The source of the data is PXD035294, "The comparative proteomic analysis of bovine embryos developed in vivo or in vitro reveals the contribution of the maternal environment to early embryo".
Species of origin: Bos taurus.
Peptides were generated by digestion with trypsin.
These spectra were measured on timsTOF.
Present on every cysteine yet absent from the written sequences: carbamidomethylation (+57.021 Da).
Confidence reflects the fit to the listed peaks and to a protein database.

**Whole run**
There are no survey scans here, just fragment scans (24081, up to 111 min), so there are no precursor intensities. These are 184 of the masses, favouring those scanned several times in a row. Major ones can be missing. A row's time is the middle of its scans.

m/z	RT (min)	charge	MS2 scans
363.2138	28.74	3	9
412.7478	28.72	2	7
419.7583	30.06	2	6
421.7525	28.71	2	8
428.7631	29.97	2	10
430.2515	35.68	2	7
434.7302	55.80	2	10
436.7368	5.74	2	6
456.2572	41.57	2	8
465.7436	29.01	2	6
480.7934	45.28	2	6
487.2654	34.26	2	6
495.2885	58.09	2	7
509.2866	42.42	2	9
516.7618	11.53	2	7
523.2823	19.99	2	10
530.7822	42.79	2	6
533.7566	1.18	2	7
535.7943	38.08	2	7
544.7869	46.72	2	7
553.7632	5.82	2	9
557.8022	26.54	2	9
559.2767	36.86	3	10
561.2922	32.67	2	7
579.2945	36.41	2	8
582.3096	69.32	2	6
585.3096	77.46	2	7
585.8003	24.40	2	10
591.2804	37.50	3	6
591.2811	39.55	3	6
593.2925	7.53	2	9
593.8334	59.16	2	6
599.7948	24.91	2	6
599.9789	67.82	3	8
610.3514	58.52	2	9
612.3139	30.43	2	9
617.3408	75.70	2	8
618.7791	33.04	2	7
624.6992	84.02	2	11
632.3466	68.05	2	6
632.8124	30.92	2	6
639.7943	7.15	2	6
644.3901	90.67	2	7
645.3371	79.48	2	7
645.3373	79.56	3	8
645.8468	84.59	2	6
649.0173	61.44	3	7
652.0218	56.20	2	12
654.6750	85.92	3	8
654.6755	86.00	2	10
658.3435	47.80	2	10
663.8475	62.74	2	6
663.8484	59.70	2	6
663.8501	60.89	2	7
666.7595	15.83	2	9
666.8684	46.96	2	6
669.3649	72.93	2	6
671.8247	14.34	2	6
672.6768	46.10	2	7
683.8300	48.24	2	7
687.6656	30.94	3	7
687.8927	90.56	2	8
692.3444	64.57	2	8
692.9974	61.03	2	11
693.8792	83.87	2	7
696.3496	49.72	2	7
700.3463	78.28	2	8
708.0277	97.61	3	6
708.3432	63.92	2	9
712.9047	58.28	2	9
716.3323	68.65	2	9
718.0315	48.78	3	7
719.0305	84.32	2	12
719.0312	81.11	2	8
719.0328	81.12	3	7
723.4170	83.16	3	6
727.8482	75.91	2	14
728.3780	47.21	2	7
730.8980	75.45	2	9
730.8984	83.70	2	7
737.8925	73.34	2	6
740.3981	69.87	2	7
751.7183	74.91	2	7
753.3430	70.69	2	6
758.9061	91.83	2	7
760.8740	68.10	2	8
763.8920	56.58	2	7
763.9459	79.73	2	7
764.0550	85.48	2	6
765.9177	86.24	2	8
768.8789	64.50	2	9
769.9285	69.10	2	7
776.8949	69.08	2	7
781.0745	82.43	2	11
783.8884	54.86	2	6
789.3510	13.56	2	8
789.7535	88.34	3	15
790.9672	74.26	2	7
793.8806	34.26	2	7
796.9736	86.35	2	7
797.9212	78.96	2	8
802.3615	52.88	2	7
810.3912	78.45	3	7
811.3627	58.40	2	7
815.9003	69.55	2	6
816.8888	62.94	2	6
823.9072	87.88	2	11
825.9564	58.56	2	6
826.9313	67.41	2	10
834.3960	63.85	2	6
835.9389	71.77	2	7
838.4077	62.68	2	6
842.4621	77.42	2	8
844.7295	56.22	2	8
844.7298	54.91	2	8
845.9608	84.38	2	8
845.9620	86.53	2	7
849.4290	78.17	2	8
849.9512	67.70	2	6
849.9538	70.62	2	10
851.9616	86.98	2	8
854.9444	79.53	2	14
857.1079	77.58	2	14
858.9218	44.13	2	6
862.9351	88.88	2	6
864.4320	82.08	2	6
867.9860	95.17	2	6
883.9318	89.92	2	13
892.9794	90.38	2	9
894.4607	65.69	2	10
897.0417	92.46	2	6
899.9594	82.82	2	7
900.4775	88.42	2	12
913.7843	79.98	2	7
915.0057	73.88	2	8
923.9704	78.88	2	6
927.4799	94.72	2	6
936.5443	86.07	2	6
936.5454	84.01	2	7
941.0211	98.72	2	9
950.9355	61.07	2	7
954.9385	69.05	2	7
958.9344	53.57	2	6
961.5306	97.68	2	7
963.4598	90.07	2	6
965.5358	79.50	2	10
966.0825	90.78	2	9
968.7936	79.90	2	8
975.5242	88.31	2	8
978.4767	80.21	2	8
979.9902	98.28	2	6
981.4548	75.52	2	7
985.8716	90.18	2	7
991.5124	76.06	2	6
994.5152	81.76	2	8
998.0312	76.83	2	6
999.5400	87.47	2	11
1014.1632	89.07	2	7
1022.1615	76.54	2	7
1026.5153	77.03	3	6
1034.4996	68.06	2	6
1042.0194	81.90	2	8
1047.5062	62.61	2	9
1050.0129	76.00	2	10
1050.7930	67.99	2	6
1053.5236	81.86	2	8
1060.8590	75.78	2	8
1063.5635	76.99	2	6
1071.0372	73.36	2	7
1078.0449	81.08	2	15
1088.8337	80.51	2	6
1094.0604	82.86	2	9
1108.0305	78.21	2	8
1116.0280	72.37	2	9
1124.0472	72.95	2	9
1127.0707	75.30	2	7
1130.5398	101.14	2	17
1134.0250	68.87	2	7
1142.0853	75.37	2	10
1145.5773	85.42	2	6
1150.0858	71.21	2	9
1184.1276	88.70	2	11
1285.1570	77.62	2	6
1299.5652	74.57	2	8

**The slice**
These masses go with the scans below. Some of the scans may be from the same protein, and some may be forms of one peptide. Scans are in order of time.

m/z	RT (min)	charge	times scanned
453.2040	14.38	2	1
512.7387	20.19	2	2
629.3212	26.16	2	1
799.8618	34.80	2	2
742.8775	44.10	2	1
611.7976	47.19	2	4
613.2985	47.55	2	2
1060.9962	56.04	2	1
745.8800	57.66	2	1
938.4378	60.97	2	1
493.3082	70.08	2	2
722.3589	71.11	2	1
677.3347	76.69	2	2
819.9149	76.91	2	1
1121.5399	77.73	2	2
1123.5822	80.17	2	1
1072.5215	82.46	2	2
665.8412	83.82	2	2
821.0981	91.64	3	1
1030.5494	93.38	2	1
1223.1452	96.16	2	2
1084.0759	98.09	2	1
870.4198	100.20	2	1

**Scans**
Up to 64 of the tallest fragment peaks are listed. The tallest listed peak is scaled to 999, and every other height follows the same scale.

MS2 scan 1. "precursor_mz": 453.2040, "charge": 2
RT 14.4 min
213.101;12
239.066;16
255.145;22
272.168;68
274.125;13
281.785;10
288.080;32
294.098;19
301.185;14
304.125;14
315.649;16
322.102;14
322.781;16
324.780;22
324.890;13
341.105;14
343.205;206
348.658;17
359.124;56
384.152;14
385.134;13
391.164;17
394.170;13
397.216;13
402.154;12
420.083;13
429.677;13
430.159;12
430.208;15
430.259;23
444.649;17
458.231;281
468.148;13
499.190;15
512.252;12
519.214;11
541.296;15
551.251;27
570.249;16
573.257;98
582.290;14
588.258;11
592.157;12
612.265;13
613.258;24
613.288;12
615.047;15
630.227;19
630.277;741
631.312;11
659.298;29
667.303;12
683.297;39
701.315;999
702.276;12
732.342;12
Peptide: FGDAENPR
Probability correct: 0.60
Also possible: FGADENPR (0.10); something else (0.30)
Matched peaks (top candidate):
| m/z | ion |
|---|---|
| 255.145 | y2-NH3 |
| 272.168 | y2 |
| 391.164 | b4 |
| 430.159 | DAEN internal |
| 701.315 | y6 |

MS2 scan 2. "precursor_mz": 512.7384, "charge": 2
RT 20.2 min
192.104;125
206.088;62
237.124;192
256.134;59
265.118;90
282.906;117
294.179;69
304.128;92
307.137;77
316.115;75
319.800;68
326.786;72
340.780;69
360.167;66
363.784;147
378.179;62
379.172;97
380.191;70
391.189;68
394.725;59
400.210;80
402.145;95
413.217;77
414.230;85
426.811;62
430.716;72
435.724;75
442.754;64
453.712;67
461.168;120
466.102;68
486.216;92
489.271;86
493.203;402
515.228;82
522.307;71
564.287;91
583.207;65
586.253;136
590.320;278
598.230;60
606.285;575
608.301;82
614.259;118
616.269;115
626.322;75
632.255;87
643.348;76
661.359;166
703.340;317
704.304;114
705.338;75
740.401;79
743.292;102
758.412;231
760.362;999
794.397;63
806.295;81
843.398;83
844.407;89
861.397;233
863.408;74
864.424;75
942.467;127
Peptide: YTGPLDCAK
Probability correct: 0.99
Matched peaks:
| m/z | ion |
|---|---|
| 237.124 | a2 |
| 265.118 | b2 |
| 304.128 | b3-H2O |
| 360.167 | y3-H2O |
| 378.179 | y3 |
| 493.203 | y4 |
| 606.285 | y5 |
| 703.340 | y6 |
| 760.362 | y7 |
| 843.398 | y8-H2O |
| 844.407 | y8-H2O M+1 |
| 861.397 | y8 |

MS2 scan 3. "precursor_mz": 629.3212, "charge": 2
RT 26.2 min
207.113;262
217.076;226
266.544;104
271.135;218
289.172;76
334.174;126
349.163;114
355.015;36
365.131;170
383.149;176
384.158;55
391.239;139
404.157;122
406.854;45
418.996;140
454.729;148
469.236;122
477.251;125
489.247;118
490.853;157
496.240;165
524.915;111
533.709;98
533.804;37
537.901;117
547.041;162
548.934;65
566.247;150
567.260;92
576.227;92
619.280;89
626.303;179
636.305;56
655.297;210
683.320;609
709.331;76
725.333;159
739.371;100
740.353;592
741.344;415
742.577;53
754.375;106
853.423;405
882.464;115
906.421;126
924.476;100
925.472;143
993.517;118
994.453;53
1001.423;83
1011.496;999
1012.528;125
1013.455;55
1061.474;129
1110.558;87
Peptide: FVSAIGGMHPNK
Probability correct: 0.99
Matched peaks:
| m/z | ion |
|---|---|
| 334.174 | b3 |
| 383.149 | GGMH internal |
| 477.251 | y4-H2O |
| 626.303 | y5 |
| 683.320 | y6 |
| 740.353 | y7 |
| 853.423 | y8 |
| 924.476 | y9 |
| 994.453 | y10-NH3 |
| 1011.496 | y10 |
| 1110.558 | y11 |

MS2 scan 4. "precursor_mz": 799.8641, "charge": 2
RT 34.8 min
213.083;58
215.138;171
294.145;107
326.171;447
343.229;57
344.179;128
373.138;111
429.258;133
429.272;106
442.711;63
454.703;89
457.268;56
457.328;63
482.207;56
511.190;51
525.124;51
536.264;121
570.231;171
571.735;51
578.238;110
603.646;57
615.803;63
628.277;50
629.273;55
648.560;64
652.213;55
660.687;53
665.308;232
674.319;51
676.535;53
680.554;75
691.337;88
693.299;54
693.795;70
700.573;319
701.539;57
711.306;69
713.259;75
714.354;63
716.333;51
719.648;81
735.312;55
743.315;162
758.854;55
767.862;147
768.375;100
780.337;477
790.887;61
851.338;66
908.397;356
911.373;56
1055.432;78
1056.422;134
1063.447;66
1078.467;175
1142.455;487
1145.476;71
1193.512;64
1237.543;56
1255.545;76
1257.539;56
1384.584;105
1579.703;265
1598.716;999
Peptide: LTELSM[Oxidation]QDEELM[Oxidation]K
Probability correct: 0.99
Matched peaks:
| m/z | ion |
|---|---|
| 215.138 | b2 |
| 294.145 | y2 |
| 326.171 | b3-H2O |
| 343.229 | y3-CH4SO |
| 344.179 | b3 |
| 454.703 | y7^2 |
| 457.268 | b4 |
| 536.264 | y4 |
| 571.735 | y9^2 |
| 628.277 | y10^2 |
| 665.308 | y5 |
| 691.337 | b6 |
| 743.315 | y12^2 |
| 767.862 | prec-CH4SO^2 |
| 780.337 | y6 |
| 908.397 | y7 |
| 1055.432 | y8 |
| 1063.447 | b9 |
| 1078.467 | y9-CH4SO |
| 1142.455 | y9 |
| 1237.543 | y10-H2O |
| 1255.545 | y10 |
| 1384.584 | y11 |
| 1598.716 | prec |

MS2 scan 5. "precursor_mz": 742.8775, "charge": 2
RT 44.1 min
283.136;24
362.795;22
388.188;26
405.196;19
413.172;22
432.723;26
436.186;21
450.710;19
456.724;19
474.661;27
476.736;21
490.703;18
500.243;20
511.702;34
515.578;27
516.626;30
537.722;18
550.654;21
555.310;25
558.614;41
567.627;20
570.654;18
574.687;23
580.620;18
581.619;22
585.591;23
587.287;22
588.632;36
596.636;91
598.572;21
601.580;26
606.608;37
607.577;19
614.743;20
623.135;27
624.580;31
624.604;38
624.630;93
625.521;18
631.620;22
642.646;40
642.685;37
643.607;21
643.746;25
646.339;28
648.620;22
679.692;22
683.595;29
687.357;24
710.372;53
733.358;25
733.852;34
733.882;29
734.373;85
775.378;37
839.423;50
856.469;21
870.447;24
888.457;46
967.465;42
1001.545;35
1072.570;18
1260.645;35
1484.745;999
Peptide: HSSTALLEQLEEK
Probability correct: 0.99
Matched peaks:
| m/z | ion |
|---|---|
| 388.188 | y6^2 |
| 405.196 | y3 |
| 413.172 | b4 |
| 646.339 | y5 |
| 710.372 | b7 |
| 733.882 | prec-H2O^2 |
| 734.373 | prec-NH3^2 |
| 775.378 | y6 |
| 839.423 | b8 |
| 870.447 | y7-H2O |
| 888.457 | y7 |
| 967.465 | b9 |
| 1001.545 | y8 |
| 1072.570 | y9 |
| 1260.645 | y11 |
| 1484.745 | prec |

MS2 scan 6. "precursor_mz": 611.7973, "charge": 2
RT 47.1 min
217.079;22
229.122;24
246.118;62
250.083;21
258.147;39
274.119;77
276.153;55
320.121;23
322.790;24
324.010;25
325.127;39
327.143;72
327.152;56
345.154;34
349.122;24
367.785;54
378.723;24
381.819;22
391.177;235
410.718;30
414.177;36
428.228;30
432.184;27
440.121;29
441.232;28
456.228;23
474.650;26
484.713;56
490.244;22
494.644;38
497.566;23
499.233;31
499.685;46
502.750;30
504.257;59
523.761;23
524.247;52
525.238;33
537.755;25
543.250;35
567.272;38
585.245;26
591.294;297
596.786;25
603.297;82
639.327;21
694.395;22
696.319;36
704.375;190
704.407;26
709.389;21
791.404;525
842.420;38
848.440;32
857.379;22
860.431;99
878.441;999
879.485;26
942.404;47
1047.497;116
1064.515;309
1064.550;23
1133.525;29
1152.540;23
Peptide: ASWSSLSIDEK
Probability correct: 0.99
Matched peaks:
| m/z | ion |
|---|---|
| 258.147 | y2-H2O |
| 276.153 | y2 |
| 327.143 | b3-H2O |
| 345.154 | b3 |
| 391.177 | y3 |
| 414.177 | b4-H2O |
| 432.184 | b4 |
| 504.257 | y4 |
| 523.761 | y9-H2O^2 |
| 524.247 | y9-NH3^2 |
| 567.272 | y10-H2O^2 |
| 591.294 | y5 |
| 704.375 | y6 |
| 791.404 | y7 |
| 860.431 | y8-H2O |
| 878.441 | y8 |
| 1047.497 | y9-NH3 |
| 1064.515 | y9 |
| 1133.525 | y10-H2O |

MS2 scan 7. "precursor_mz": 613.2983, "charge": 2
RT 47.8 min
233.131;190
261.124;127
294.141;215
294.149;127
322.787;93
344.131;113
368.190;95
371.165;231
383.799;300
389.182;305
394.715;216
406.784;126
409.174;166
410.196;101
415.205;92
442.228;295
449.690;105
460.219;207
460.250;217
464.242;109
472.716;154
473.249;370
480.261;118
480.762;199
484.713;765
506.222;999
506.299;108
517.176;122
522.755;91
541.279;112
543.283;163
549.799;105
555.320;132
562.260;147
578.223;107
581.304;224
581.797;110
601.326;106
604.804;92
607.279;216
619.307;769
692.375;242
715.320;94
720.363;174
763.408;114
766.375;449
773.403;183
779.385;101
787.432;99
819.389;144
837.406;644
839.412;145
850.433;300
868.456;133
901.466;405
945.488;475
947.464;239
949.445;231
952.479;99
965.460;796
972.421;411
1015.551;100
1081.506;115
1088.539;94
Peptide: M[Oxidation]LQAFLPDM[Oxidation]K
Probability correct: 0.99
Matched peaks:
| m/z | ion |
|---|---|
| 233.131 | a2 |
| 261.124 | b2 |
| 294.149 | y2 |
| 371.165 | b3-H2O |
| 389.182 | b3 |
| 409.174 | y3 |
| 410.196 | y7-H2O^2 |
| 442.228 | y4-CH4SO |
| 460.219 | b4 |
| 460.250 | LQAF internal |
| 506.222 | y4 |
| 543.283 | b5-CH4SO |
| 607.279 | b5 |
| 619.307 | y5 |
| 692.375 | a6 |
| 720.363 | b6 |
| 766.375 | y6 |
| 819.389 | y7-H2O |
| 837.406 | y7 |
| 901.466 | y8-CH4SO |
| 947.464 | y8-H2O |
| 965.460 | y8 |

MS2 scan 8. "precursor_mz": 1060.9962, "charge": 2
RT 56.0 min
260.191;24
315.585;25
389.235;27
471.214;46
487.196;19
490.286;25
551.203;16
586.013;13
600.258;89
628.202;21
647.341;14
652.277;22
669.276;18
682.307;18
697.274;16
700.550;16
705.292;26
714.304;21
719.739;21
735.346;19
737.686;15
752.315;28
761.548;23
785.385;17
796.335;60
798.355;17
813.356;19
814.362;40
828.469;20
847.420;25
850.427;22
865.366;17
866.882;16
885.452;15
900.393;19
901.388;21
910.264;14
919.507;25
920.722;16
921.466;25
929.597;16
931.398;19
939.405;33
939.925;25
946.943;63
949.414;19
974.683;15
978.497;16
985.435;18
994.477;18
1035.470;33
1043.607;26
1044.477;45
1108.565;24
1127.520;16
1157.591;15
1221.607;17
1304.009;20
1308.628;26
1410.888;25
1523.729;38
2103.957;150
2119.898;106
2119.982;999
Peptide: VENQENVSNLM[Oxidation]IEDTELK
Probability correct: 0.99
Matched peaks:
| m/z | ion |
|---|---|
| 260.191 | y2 |
| 389.235 | y3 |
| 471.214 | b4 |
| 490.286 | y4 |
| 600.258 | b5 |
| 697.274 | b6-NH3 |
| 714.304 | b6 |
| 796.335 | b7-NH3 |
| 813.356 | b7 |
| 847.420 | y7 |
| 900.393 | b8 |
| 946.943 | y16^2 |
| 994.477 | y8 |
| 1127.520 | b10 |
| 1157.591 | y10-CH4SO |
| 1221.607 | y10 |
| 1308.628 | y11 |

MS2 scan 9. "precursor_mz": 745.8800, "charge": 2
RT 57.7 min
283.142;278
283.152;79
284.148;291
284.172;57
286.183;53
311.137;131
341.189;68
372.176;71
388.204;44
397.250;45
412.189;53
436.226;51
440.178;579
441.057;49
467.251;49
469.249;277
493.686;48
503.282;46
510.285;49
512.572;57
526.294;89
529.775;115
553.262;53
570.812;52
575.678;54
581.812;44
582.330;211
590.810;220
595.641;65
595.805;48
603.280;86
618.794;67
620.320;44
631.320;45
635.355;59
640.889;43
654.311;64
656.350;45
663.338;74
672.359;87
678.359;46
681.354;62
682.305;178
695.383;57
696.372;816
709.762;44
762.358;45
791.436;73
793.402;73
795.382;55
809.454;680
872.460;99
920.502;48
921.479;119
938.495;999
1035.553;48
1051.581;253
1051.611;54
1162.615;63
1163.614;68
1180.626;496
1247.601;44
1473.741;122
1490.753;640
Peptide: FYELELNIQGHK
Probability correct: 0.99
Matched peaks:
| m/z | ion |
|---|---|
| 283.142 | a2 |
| 284.172 | y2 |
| 311.137 | b2 |
| 341.189 | y3 |
| 372.176 | ELE internal |
| 412.189 | a3 |
| 436.226 | IQGH internal |
| 440.178 | b3 |
| 469.249 | y4 |
| 526.294 | y9^2 |
| 553.262 | b4 |
| 581.812 | y10-H2O^2 |
| 582.330 | y5 |
| 590.810 | y10^2 |
| 654.311 | a5 |
| 663.338 | y11-H2O^2 |
| 682.305 | b5 |
| 696.372 | y6 |
| 795.382 | b6 |
| 809.454 | y7 |
| 920.502 | y8-H2O |
| 921.479 | y8-NH3 |
| 938.495 | y8 |
| 1051.581 | y9 |
| 1162.615 | y10-H2O |
| 1163.614 | y10-NH3 |
| 1180.626 | y10 |
| 1490.753 | prec |

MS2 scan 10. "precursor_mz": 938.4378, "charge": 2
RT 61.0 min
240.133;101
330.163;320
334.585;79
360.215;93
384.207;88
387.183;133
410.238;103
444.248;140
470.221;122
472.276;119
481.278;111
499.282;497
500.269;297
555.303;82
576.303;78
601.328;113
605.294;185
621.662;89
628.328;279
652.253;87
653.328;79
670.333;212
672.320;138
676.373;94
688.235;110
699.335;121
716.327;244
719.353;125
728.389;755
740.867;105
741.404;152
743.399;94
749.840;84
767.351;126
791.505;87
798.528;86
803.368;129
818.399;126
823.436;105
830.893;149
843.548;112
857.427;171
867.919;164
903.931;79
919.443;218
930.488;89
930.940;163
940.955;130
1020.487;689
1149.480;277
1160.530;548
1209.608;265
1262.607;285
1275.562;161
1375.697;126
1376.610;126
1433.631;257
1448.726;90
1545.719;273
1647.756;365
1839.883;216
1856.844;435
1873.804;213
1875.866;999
Peptide: SELLGTDSSEEPELDVR
Probability correct: 0.99
Matched peaks:
| m/z | ion |
|---|---|
| 330.163 | b3 |
| 387.183 | LGTD internal |
| 472.276 | a5 |
| 500.269 | b5 |
| 728.389 | y6 |
| 803.368 | b8 |
| 857.427 | y7 |
| 1160.530 | y10 |
| 1275.562 | y11 |
| 1376.610 | y12 |
| 1433.631 | y13 |
| 1875.866 | prec |
Probable second peptide in the scan: SVQLAIEITTNSQEAAAK, charge 2, m/z 937.49; its peaks: b5 499.282, y8 818.399, y9 919.443, y10 1020.487, y12 1262.607, y13 1375.697

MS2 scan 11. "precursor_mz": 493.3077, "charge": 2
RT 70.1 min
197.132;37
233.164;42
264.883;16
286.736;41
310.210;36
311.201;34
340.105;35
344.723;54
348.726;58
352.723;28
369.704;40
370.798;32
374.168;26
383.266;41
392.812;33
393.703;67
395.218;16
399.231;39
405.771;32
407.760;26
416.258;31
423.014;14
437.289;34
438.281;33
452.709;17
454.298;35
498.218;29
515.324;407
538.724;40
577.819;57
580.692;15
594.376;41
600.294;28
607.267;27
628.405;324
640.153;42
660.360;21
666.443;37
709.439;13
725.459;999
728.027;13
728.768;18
Peptide: FLPLVQLR
Probability correct: 0.90
Matched peaks:
| m/z | ion |
|---|---|
| 233.164 | a2 |
| 310.210 | PLV internal |
| 399.231 | y3-NH3 |
| 416.258 | y3 |
| 515.324 | y4 |
| 628.405 | y5 |
| 725.459 | y6 |

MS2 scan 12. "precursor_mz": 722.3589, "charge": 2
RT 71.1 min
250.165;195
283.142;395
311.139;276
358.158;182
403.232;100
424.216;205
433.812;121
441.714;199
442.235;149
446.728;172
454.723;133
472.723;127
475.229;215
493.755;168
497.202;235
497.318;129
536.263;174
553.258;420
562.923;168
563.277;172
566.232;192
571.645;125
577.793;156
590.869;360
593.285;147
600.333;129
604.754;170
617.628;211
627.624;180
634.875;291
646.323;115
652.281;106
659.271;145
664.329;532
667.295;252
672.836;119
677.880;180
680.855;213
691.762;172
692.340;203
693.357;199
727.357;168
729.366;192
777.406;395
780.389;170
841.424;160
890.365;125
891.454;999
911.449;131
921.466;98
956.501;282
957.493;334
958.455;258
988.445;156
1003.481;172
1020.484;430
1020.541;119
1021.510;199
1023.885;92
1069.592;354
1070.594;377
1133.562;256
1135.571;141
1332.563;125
Peptide: FYLENLEQM[Oxidation]IK
Probability correct: 0.99
Matched peaks:
| m/z | ion |
|---|---|
| 283.142 | a2 |
| 311.139 | b2 |
| 424.216 | b3 |
| 553.258 | b4 |
| 600.333 | y5-CH4SO |
| 646.323 | y5-H2O |
| 664.329 | y5 |
| 667.295 | b5 |
| 777.406 | y6 |
| 780.389 | b6 |
| 891.454 | y7 |
| 956.501 | y8-CH4SO |
| 1003.481 | y8-NH3 |
| 1020.484 | y8 |
| 1133.562 | y9 |

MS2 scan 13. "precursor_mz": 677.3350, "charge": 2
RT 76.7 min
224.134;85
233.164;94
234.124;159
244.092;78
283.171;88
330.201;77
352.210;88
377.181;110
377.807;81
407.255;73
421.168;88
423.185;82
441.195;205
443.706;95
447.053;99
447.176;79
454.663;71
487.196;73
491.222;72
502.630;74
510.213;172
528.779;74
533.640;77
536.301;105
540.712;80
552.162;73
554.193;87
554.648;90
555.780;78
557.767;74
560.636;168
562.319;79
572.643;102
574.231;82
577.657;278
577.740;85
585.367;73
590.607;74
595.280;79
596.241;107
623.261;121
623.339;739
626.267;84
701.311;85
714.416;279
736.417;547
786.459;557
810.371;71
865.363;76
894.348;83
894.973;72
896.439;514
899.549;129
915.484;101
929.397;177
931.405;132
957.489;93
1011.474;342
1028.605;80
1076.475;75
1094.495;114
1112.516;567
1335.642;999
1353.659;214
Peptide: QLTDCISEFLK
Probability correct: 0.99
Matched peaks:
| m/z | ion |
|---|---|
| 224.134 | b2-H2O |
| 407.255 | y3 |
| 441.195 | b4-NH3 |
| 536.301 | y4 |
| 623.339 | y5 |
| 736.417 | y6 |
| 896.439 | y7 |
| 929.397 | b8-H2O |
| 1011.474 | y8 |
| 1076.475 | b9-H2O |
| 1094.495 | b9 |
| 1112.516 | y9 |
| 1353.659 | prec |

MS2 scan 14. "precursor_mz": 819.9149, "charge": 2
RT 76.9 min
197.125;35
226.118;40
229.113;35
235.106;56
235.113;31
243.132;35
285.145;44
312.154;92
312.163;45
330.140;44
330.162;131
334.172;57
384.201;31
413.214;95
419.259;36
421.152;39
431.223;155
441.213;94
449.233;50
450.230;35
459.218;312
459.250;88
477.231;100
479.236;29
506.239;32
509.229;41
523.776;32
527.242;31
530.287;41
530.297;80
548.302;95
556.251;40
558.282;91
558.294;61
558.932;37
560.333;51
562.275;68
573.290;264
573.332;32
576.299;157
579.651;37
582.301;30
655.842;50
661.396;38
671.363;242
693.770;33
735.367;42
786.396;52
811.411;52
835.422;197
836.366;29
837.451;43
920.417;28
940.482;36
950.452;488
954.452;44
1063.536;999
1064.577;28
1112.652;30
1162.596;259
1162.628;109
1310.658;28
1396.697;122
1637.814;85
Peptide: ELSFVLDYVNQSPK
Probability correct: 0.99
Matched peaks:
| m/z | ion |
|---|---|
| 235.106 | SF internal |
| 243.132 | b2 |
| 312.154 | b3-H2O |
| 330.140 | NQS internal |
| 330.162 | b3 |
| 334.172 | SFV internal |
| 449.233 | a4 |
| 459.218 | b4-H2O |
| 459.250 | y4 |
| 477.231 | b4 |
| 548.302 | a5 |
| 558.294 | b5-H2O |
| 573.290 | y5 |
| 576.299 | b5 |
| 671.363 | b6-H2O |
| 786.396 | b7-H2O |
| 811.411 | prec-NH3^2 |
| 835.422 | y7 |
| 950.452 | y8 |
| 1063.536 | y9 |
| 1162.596 | y10 |
| 1396.697 | y12 |

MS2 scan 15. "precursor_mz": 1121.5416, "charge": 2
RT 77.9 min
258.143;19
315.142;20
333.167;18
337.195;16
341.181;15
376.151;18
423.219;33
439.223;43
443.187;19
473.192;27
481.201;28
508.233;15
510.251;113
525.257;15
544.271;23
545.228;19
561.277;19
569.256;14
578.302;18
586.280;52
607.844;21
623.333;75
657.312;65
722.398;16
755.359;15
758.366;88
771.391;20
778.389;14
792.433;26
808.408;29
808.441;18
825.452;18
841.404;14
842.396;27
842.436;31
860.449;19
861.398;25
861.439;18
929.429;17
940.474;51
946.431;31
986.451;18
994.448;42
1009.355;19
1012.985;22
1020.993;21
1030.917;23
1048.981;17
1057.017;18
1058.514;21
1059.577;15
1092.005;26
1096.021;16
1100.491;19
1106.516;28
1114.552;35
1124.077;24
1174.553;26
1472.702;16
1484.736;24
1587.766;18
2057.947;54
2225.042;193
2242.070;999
Peptide: AIASNEATTSDLQM[Oxidation]AVLSFEK
Probability correct: 0.99
Matched peaks:
| m/z | ion |
|---|---|
| 258.143 | y2-H2O |
| 423.219 | y3 |
| 439.223 | b5-H2O |
| 510.251 | y4 |
| 569.256 | b6-NH3 |
| 586.280 | b6 |
| 623.333 | y5 |
| 657.312 | b7 |
| 722.398 | y6 |
| 758.366 | b8 |
| 841.404 | b9-H2O |
| 842.396 | b9-NH3 |
| 929.429 | b10-NH3 |
| 940.474 | y8 |
| 946.431 | b10 |
| 1174.553 | b12 |
| 1484.736 | y13 |
| 2057.947 | y19 |
| 2242.070 | prec |

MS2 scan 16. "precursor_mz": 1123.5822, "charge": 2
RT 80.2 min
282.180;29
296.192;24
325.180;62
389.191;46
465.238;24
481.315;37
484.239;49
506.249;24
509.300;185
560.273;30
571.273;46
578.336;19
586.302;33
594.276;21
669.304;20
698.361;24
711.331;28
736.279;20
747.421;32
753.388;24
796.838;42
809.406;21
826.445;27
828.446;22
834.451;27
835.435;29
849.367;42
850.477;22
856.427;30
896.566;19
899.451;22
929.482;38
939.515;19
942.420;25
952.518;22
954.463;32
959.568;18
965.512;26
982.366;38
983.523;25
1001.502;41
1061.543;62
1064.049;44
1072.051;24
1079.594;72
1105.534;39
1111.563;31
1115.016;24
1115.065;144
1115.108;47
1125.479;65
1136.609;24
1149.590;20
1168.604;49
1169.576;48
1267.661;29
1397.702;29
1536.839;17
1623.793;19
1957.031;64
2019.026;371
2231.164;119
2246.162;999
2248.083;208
Peptide: NLPAINNLEVGGDIQLTHVQT
Probability correct: 0.90
Matched peaks:
| m/z | ion |
|---|---|
| 282.180 | LPA internal |
| 325.180 | b3 |
| 484.239 | y4 |
| 509.300 | b5 |
| 809.406 | y7-NH3 |
| 826.445 | y7 |
| 850.477 | b8 |
| 939.515 | y8 |
| 1001.502 | y19-NH3^2 |
| 1061.543 | b10-NH3 |
| 1064.049 | b20^2 |
| 1111.563 | y10 |
| 1115.065 | prec-NH3^2 |
| 1168.604 | y11 |
| 1267.661 | y12 |
| 1623.793 | y15 |
| 2019.026 | y19 |
| 2246.162 | prec |

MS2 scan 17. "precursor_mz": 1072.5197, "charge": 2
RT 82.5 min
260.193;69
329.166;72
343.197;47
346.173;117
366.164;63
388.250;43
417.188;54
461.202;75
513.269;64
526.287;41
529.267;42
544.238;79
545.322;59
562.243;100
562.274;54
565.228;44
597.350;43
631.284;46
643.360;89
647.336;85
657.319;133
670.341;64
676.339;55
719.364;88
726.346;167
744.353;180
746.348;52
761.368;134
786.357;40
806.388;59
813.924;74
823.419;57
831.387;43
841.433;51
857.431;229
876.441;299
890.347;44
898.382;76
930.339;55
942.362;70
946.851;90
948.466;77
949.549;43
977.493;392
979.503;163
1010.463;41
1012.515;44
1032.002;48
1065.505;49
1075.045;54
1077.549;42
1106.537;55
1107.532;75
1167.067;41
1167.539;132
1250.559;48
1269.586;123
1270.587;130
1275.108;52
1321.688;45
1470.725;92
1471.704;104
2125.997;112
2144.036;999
Peptide: MTLDTLSIYETPSM[Oxidation]GLLDK
Probability correct: 0.90
Matched peaks:
| m/z | ion |
|---|---|
| 346.173 | b3 |
| 461.202 | b4 |
| 544.238 | b5-H2O |
| 545.322 | y5 |
| 562.243 | b5 |
| 657.319 | b6-H2O |
| 726.346 | y13-H2O^2 |
| 744.353 | b7-H2O |
| 761.368 | y7-H2O |
| 857.431 | b8-H2O |
| 876.441 | y8 |
| 977.493 | y9 |
| 1106.537 | y10 |
| 1107.532 | y10 M+1 |
| 1167.539 | b10 |
| 1250.559 | b11-H2O |
| 1269.586 | y11 |
| 1270.587 | y11 M+1 |
| 2144.036 | prec |

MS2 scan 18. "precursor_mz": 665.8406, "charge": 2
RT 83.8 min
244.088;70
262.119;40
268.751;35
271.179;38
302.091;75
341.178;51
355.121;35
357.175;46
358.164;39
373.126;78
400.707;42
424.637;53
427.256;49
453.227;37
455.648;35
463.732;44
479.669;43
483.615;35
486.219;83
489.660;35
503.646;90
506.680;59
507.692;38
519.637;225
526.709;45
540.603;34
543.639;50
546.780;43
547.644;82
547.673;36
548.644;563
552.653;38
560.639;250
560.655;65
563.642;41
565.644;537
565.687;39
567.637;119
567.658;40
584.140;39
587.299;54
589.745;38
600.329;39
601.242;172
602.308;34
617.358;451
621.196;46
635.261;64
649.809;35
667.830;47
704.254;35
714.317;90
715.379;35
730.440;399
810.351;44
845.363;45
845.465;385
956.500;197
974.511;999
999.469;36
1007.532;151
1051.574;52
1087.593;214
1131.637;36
Peptide: DGAIEDIITDLR
Probability correct: 0.90
Matched peaks:
| m/z | ion |
|---|---|
| 244.088 | b3 |
| 271.179 | y2-NH3 |
| 357.175 | b4 |
| 486.219 | b5 |
| 600.329 | y5-NH3 |
| 601.242 | b6 |
| 617.358 | y5 |
| 714.317 | b7 |
| 730.440 | y6 |
| 845.465 | y7 |
| 956.500 | y8-H2O |
| 974.511 | y8 |
| 1087.593 | y9 |

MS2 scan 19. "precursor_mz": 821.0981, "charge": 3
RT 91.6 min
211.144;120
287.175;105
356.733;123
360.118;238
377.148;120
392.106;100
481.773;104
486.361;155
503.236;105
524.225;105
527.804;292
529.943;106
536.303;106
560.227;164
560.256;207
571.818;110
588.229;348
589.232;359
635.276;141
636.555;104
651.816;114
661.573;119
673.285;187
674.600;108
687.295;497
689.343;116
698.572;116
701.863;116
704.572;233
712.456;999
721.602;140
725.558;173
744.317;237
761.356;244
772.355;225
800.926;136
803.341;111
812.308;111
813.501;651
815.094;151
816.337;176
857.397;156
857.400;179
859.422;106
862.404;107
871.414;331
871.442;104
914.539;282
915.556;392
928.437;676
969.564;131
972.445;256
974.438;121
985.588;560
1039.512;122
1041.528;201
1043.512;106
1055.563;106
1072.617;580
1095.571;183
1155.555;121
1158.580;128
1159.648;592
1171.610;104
Peptide: ALPDM[Oxidation]EVVGLNFSSATTPELLLK
Probability correct: 0.99
Matched peaks:
| m/z | ion |
|---|---|
| 211.144 | LP internal |
| 356.733 | y6^2 |
| 360.118 | PDM[Oxidation] internal |
| 486.361 | y4 |
| 527.804 | y10-H2O^2 |
| 571.818 | y11-NH3^2 |
| 588.229 | PDM[Oxidation]EV internal |
| 673.285 | b6 |
| 687.295 | PDM[Oxidation]EVV internal |
| 712.456 | y6 |
| 772.355 | b7 |
| 813.501 | y7 |
| 815.094 | prec-H2O^3 |
| 871.414 | b8 |
| 914.539 | y8 |
| 928.437 | b9 |
| 985.588 | y9 |
| 1041.528 | b10 |
| 1072.617 | y10 |
| 1155.555 | b11 |
| 1159.648 | y11 |

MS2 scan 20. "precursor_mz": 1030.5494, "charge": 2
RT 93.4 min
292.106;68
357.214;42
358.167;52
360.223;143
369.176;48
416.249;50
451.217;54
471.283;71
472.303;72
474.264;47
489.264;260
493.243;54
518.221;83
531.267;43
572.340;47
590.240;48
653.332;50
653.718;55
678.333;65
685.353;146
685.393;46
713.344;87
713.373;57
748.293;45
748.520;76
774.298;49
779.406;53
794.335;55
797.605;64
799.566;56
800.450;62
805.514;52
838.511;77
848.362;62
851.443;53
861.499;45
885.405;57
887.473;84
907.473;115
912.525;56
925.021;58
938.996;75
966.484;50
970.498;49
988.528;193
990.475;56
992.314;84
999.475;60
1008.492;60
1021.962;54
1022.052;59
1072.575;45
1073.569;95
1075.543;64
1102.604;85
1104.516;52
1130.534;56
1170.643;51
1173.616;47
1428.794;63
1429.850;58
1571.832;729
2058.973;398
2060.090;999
Peptide: FVLEPELMLTSDITGPVAK
Probability correct: 0.90
Matched peaks:
| m/z | ion |
|---|---|
| 360.223 | b3 |
| 489.264 | b4 |
| 572.340 | y6 |
| 685.353 | PELMLT internal |
| 800.450 | y8 |
| 887.473 | y9 |
| 907.473 | y17^2 |
| 988.528 | y10 |
| 1022.052 | prec-NH3^2 |
| 1072.575 | b9 |
| 1173.616 | b10 |
| 1571.832 | y15 |
| 2060.090 | prec |

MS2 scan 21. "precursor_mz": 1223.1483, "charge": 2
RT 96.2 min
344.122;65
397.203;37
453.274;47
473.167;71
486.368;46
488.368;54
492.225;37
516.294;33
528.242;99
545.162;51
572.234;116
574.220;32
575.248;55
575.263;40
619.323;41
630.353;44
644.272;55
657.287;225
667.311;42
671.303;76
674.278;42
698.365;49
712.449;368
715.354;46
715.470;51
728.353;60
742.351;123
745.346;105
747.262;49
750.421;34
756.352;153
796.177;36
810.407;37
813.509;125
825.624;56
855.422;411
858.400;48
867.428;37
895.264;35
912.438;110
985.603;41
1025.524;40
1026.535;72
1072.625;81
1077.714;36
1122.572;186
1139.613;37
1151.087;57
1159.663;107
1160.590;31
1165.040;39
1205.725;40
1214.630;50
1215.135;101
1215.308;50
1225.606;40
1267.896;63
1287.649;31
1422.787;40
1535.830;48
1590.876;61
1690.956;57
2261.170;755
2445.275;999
Compared with scan 19, this peptide measures about 15.99 Da lighter. Shared peaks include that scan's y4, y6, y7, y9, y10 and y11. Moved by the same mass: scan 19's b6 to 657.287, b7 to 756.352, b8 to 855.422, b9 to 912.438, b10 to 1025.524.
Peptide: ALPDMEVVGLNFSSATTPELLLK
Probability correct: 0.99
Matched peaks:
| m/z | ion |
|---|---|
| 344.122 | PDM internal |
| 397.203 | b4 |
| 473.167 | PDME internal |
| 486.368 | y4 |
| 528.242 | b5 |
| 572.234 | PDMEV internal |
| 657.287 | b6 |
| 671.303 | PDMEVV internal |
| 712.449 | y6 |
| 756.352 | b7 |
| 813.509 | y7 |
| 855.422 | b8 |
| 912.438 | b9 |
| 985.603 | y9 |
| 1025.524 | b10 |
| 1072.625 | y10 |
| 1122.572 | b11-NH3 |
| 1159.663 | y11 |
| 1214.630 | prec-NH3^2 |
| 1215.135 | prec-NH3^2 M+1 |
| 1590.876 | y15 |
| 2261.170 | y21 |
| 2445.275 | prec |

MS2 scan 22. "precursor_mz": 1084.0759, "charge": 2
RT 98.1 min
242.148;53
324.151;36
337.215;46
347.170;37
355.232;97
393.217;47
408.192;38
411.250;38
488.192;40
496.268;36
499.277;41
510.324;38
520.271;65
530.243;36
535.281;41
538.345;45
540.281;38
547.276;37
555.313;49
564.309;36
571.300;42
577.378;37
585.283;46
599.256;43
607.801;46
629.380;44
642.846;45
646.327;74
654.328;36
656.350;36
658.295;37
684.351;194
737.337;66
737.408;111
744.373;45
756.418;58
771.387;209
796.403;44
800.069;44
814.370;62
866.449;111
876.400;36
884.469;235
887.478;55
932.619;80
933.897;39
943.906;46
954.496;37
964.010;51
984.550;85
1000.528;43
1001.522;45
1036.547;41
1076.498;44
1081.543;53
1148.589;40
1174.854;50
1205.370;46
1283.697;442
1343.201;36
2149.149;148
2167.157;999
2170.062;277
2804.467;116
Peptide: QLLAEESLPTTPFYFLLGK
Probability correct: 0.90
Matched peaks:
| m/z | ion |
|---|---|
| 242.148 | b2 |
| 355.232 | b3 |
| 408.192 | PFY internal |
| 555.313 | b5 |
| 577.378 | y5 |
| 684.351 | b6 |
| 771.387 | b7 |
| 866.449 | b8-H2O |
| 884.469 | b8 |
| 954.496 | y17-H2O^2 |
| 984.550 | y8 |
| 1283.697 | y11 |
| 2167.157 | prec |

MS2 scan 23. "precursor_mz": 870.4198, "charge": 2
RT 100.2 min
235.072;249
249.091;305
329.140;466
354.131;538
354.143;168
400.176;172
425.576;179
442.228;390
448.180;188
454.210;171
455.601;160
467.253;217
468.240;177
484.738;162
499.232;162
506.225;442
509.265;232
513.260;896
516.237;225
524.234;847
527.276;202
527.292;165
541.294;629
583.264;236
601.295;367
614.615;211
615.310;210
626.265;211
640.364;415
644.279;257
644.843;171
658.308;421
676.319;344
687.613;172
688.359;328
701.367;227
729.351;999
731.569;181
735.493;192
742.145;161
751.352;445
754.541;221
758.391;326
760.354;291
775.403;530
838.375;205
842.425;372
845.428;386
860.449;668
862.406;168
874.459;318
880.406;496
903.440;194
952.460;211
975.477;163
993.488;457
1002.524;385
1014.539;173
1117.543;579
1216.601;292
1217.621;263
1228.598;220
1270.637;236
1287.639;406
Peptide: DVNLASFIEQVAVSM[Oxidation]T
Probability correct: 0.99
Matched peaks:
| m/z | ion |
|---|---|
| 235.072 | SM[Oxidation] internal |
| 249.091 | y2-H2O |
| 329.140 | b3 |
| 354.131 | y3 |
| 442.228 | b4 |
| 506.225 | y5-H2O |
| 513.260 | b5 |
| 524.234 | y5 |
| 583.264 | b6-NH3 |
| 729.351 | b7-H2O |
| 751.352 | y7 |
| 842.425 | b8-H2O |
| 860.449 | b8 |
| 862.406 | y8-H2O |
| 880.406 | y8 |
| 975.477 | y9-H2O |
| 993.488 | y9 |
| 1117.543 | b10 |
| 1216.601 | b11 |
| 1270.637 | b12-NH3 |
| 1287.639 | b12 |

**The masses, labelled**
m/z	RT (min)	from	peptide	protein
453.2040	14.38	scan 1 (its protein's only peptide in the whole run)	FGDAENPR (uncertain)	ATP6AP1L, if the peptide is right (rests on one peptide)
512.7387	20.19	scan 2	YTGPLDCAK	SLC25A20
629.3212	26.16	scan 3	FVSAIGGMHPNK	SCARB2
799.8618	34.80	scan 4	LTELSM[Oxidation]QDEELM[Oxidation]K	TIMM10
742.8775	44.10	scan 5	HSSTALLEQLEEK	CEP55
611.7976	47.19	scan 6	ASWSSLSIDEK	COX4I1
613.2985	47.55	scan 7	M[Oxidation]LQAFLPDM[Oxidation]K	HSD17B1
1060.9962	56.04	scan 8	VENQENVSNLM[Oxidation]IEDTELK	CAP1
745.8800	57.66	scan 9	FYELELNIQGHK	USP48
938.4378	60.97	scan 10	SELLGTDSSEEPELDVR	USE1
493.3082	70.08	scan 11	FLPLVQLR	HSD17B1
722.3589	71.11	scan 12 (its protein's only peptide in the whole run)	FYLENLEQM[Oxidation]IK	NOC3L (rests on one peptide)
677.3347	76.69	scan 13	QLTDCISEFLK	USP48
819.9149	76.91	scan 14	ELSFVLDYVNQSPK	WDR75
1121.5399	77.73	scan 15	AIASNEATTSDLQM[Oxidation]AVLSFEK	UBA6
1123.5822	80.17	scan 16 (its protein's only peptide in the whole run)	NLPAINNLEVGGDIQLTHVQT	LGALS9 (rests on one peptide)
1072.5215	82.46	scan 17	MTLDTLSIYETPSM[Oxidation]GLLDK	EIF3B
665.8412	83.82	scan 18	DGAIEDIITDLR	a variant or close relative of FMNL2
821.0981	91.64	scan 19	ALPDM[Oxidation]EVVGLNFSSATTPELLLK	DYNC1H1
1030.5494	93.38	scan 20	FVLEPELMLTSDITGPVAK	UGGT2
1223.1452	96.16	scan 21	ALPDMEVVGLNFSSATTPELLLK	DYNC1H1
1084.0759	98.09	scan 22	QLLAEESLPTTPFYFLLGK	WDR75
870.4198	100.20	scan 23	DVNLASFIEQVAVSM[Oxidation]T	PCBD1

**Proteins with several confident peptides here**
- Scans 7 and 11: 2 peptides of Hydroxysteroid (17-beta) dehydrogenase 1 (HSD17B1, Q1JQD0). These scans cover residues 122-131 and 260-267 of its 317 residues.
- Scans 9 and 13: 2 peptides of Ubiquitin carboxyl-terminal hydrolase 48 (USP48, A0AAA9TUA9). These scans cover residues 236-258 of its 1036 residues.
- Scans 14 and 22: 2 peptides of WD repeat-containing protein 75 (WDR75, A0A3Q1MDP7). These scans cover residues 171-184 and 708-726 of its 856 residues.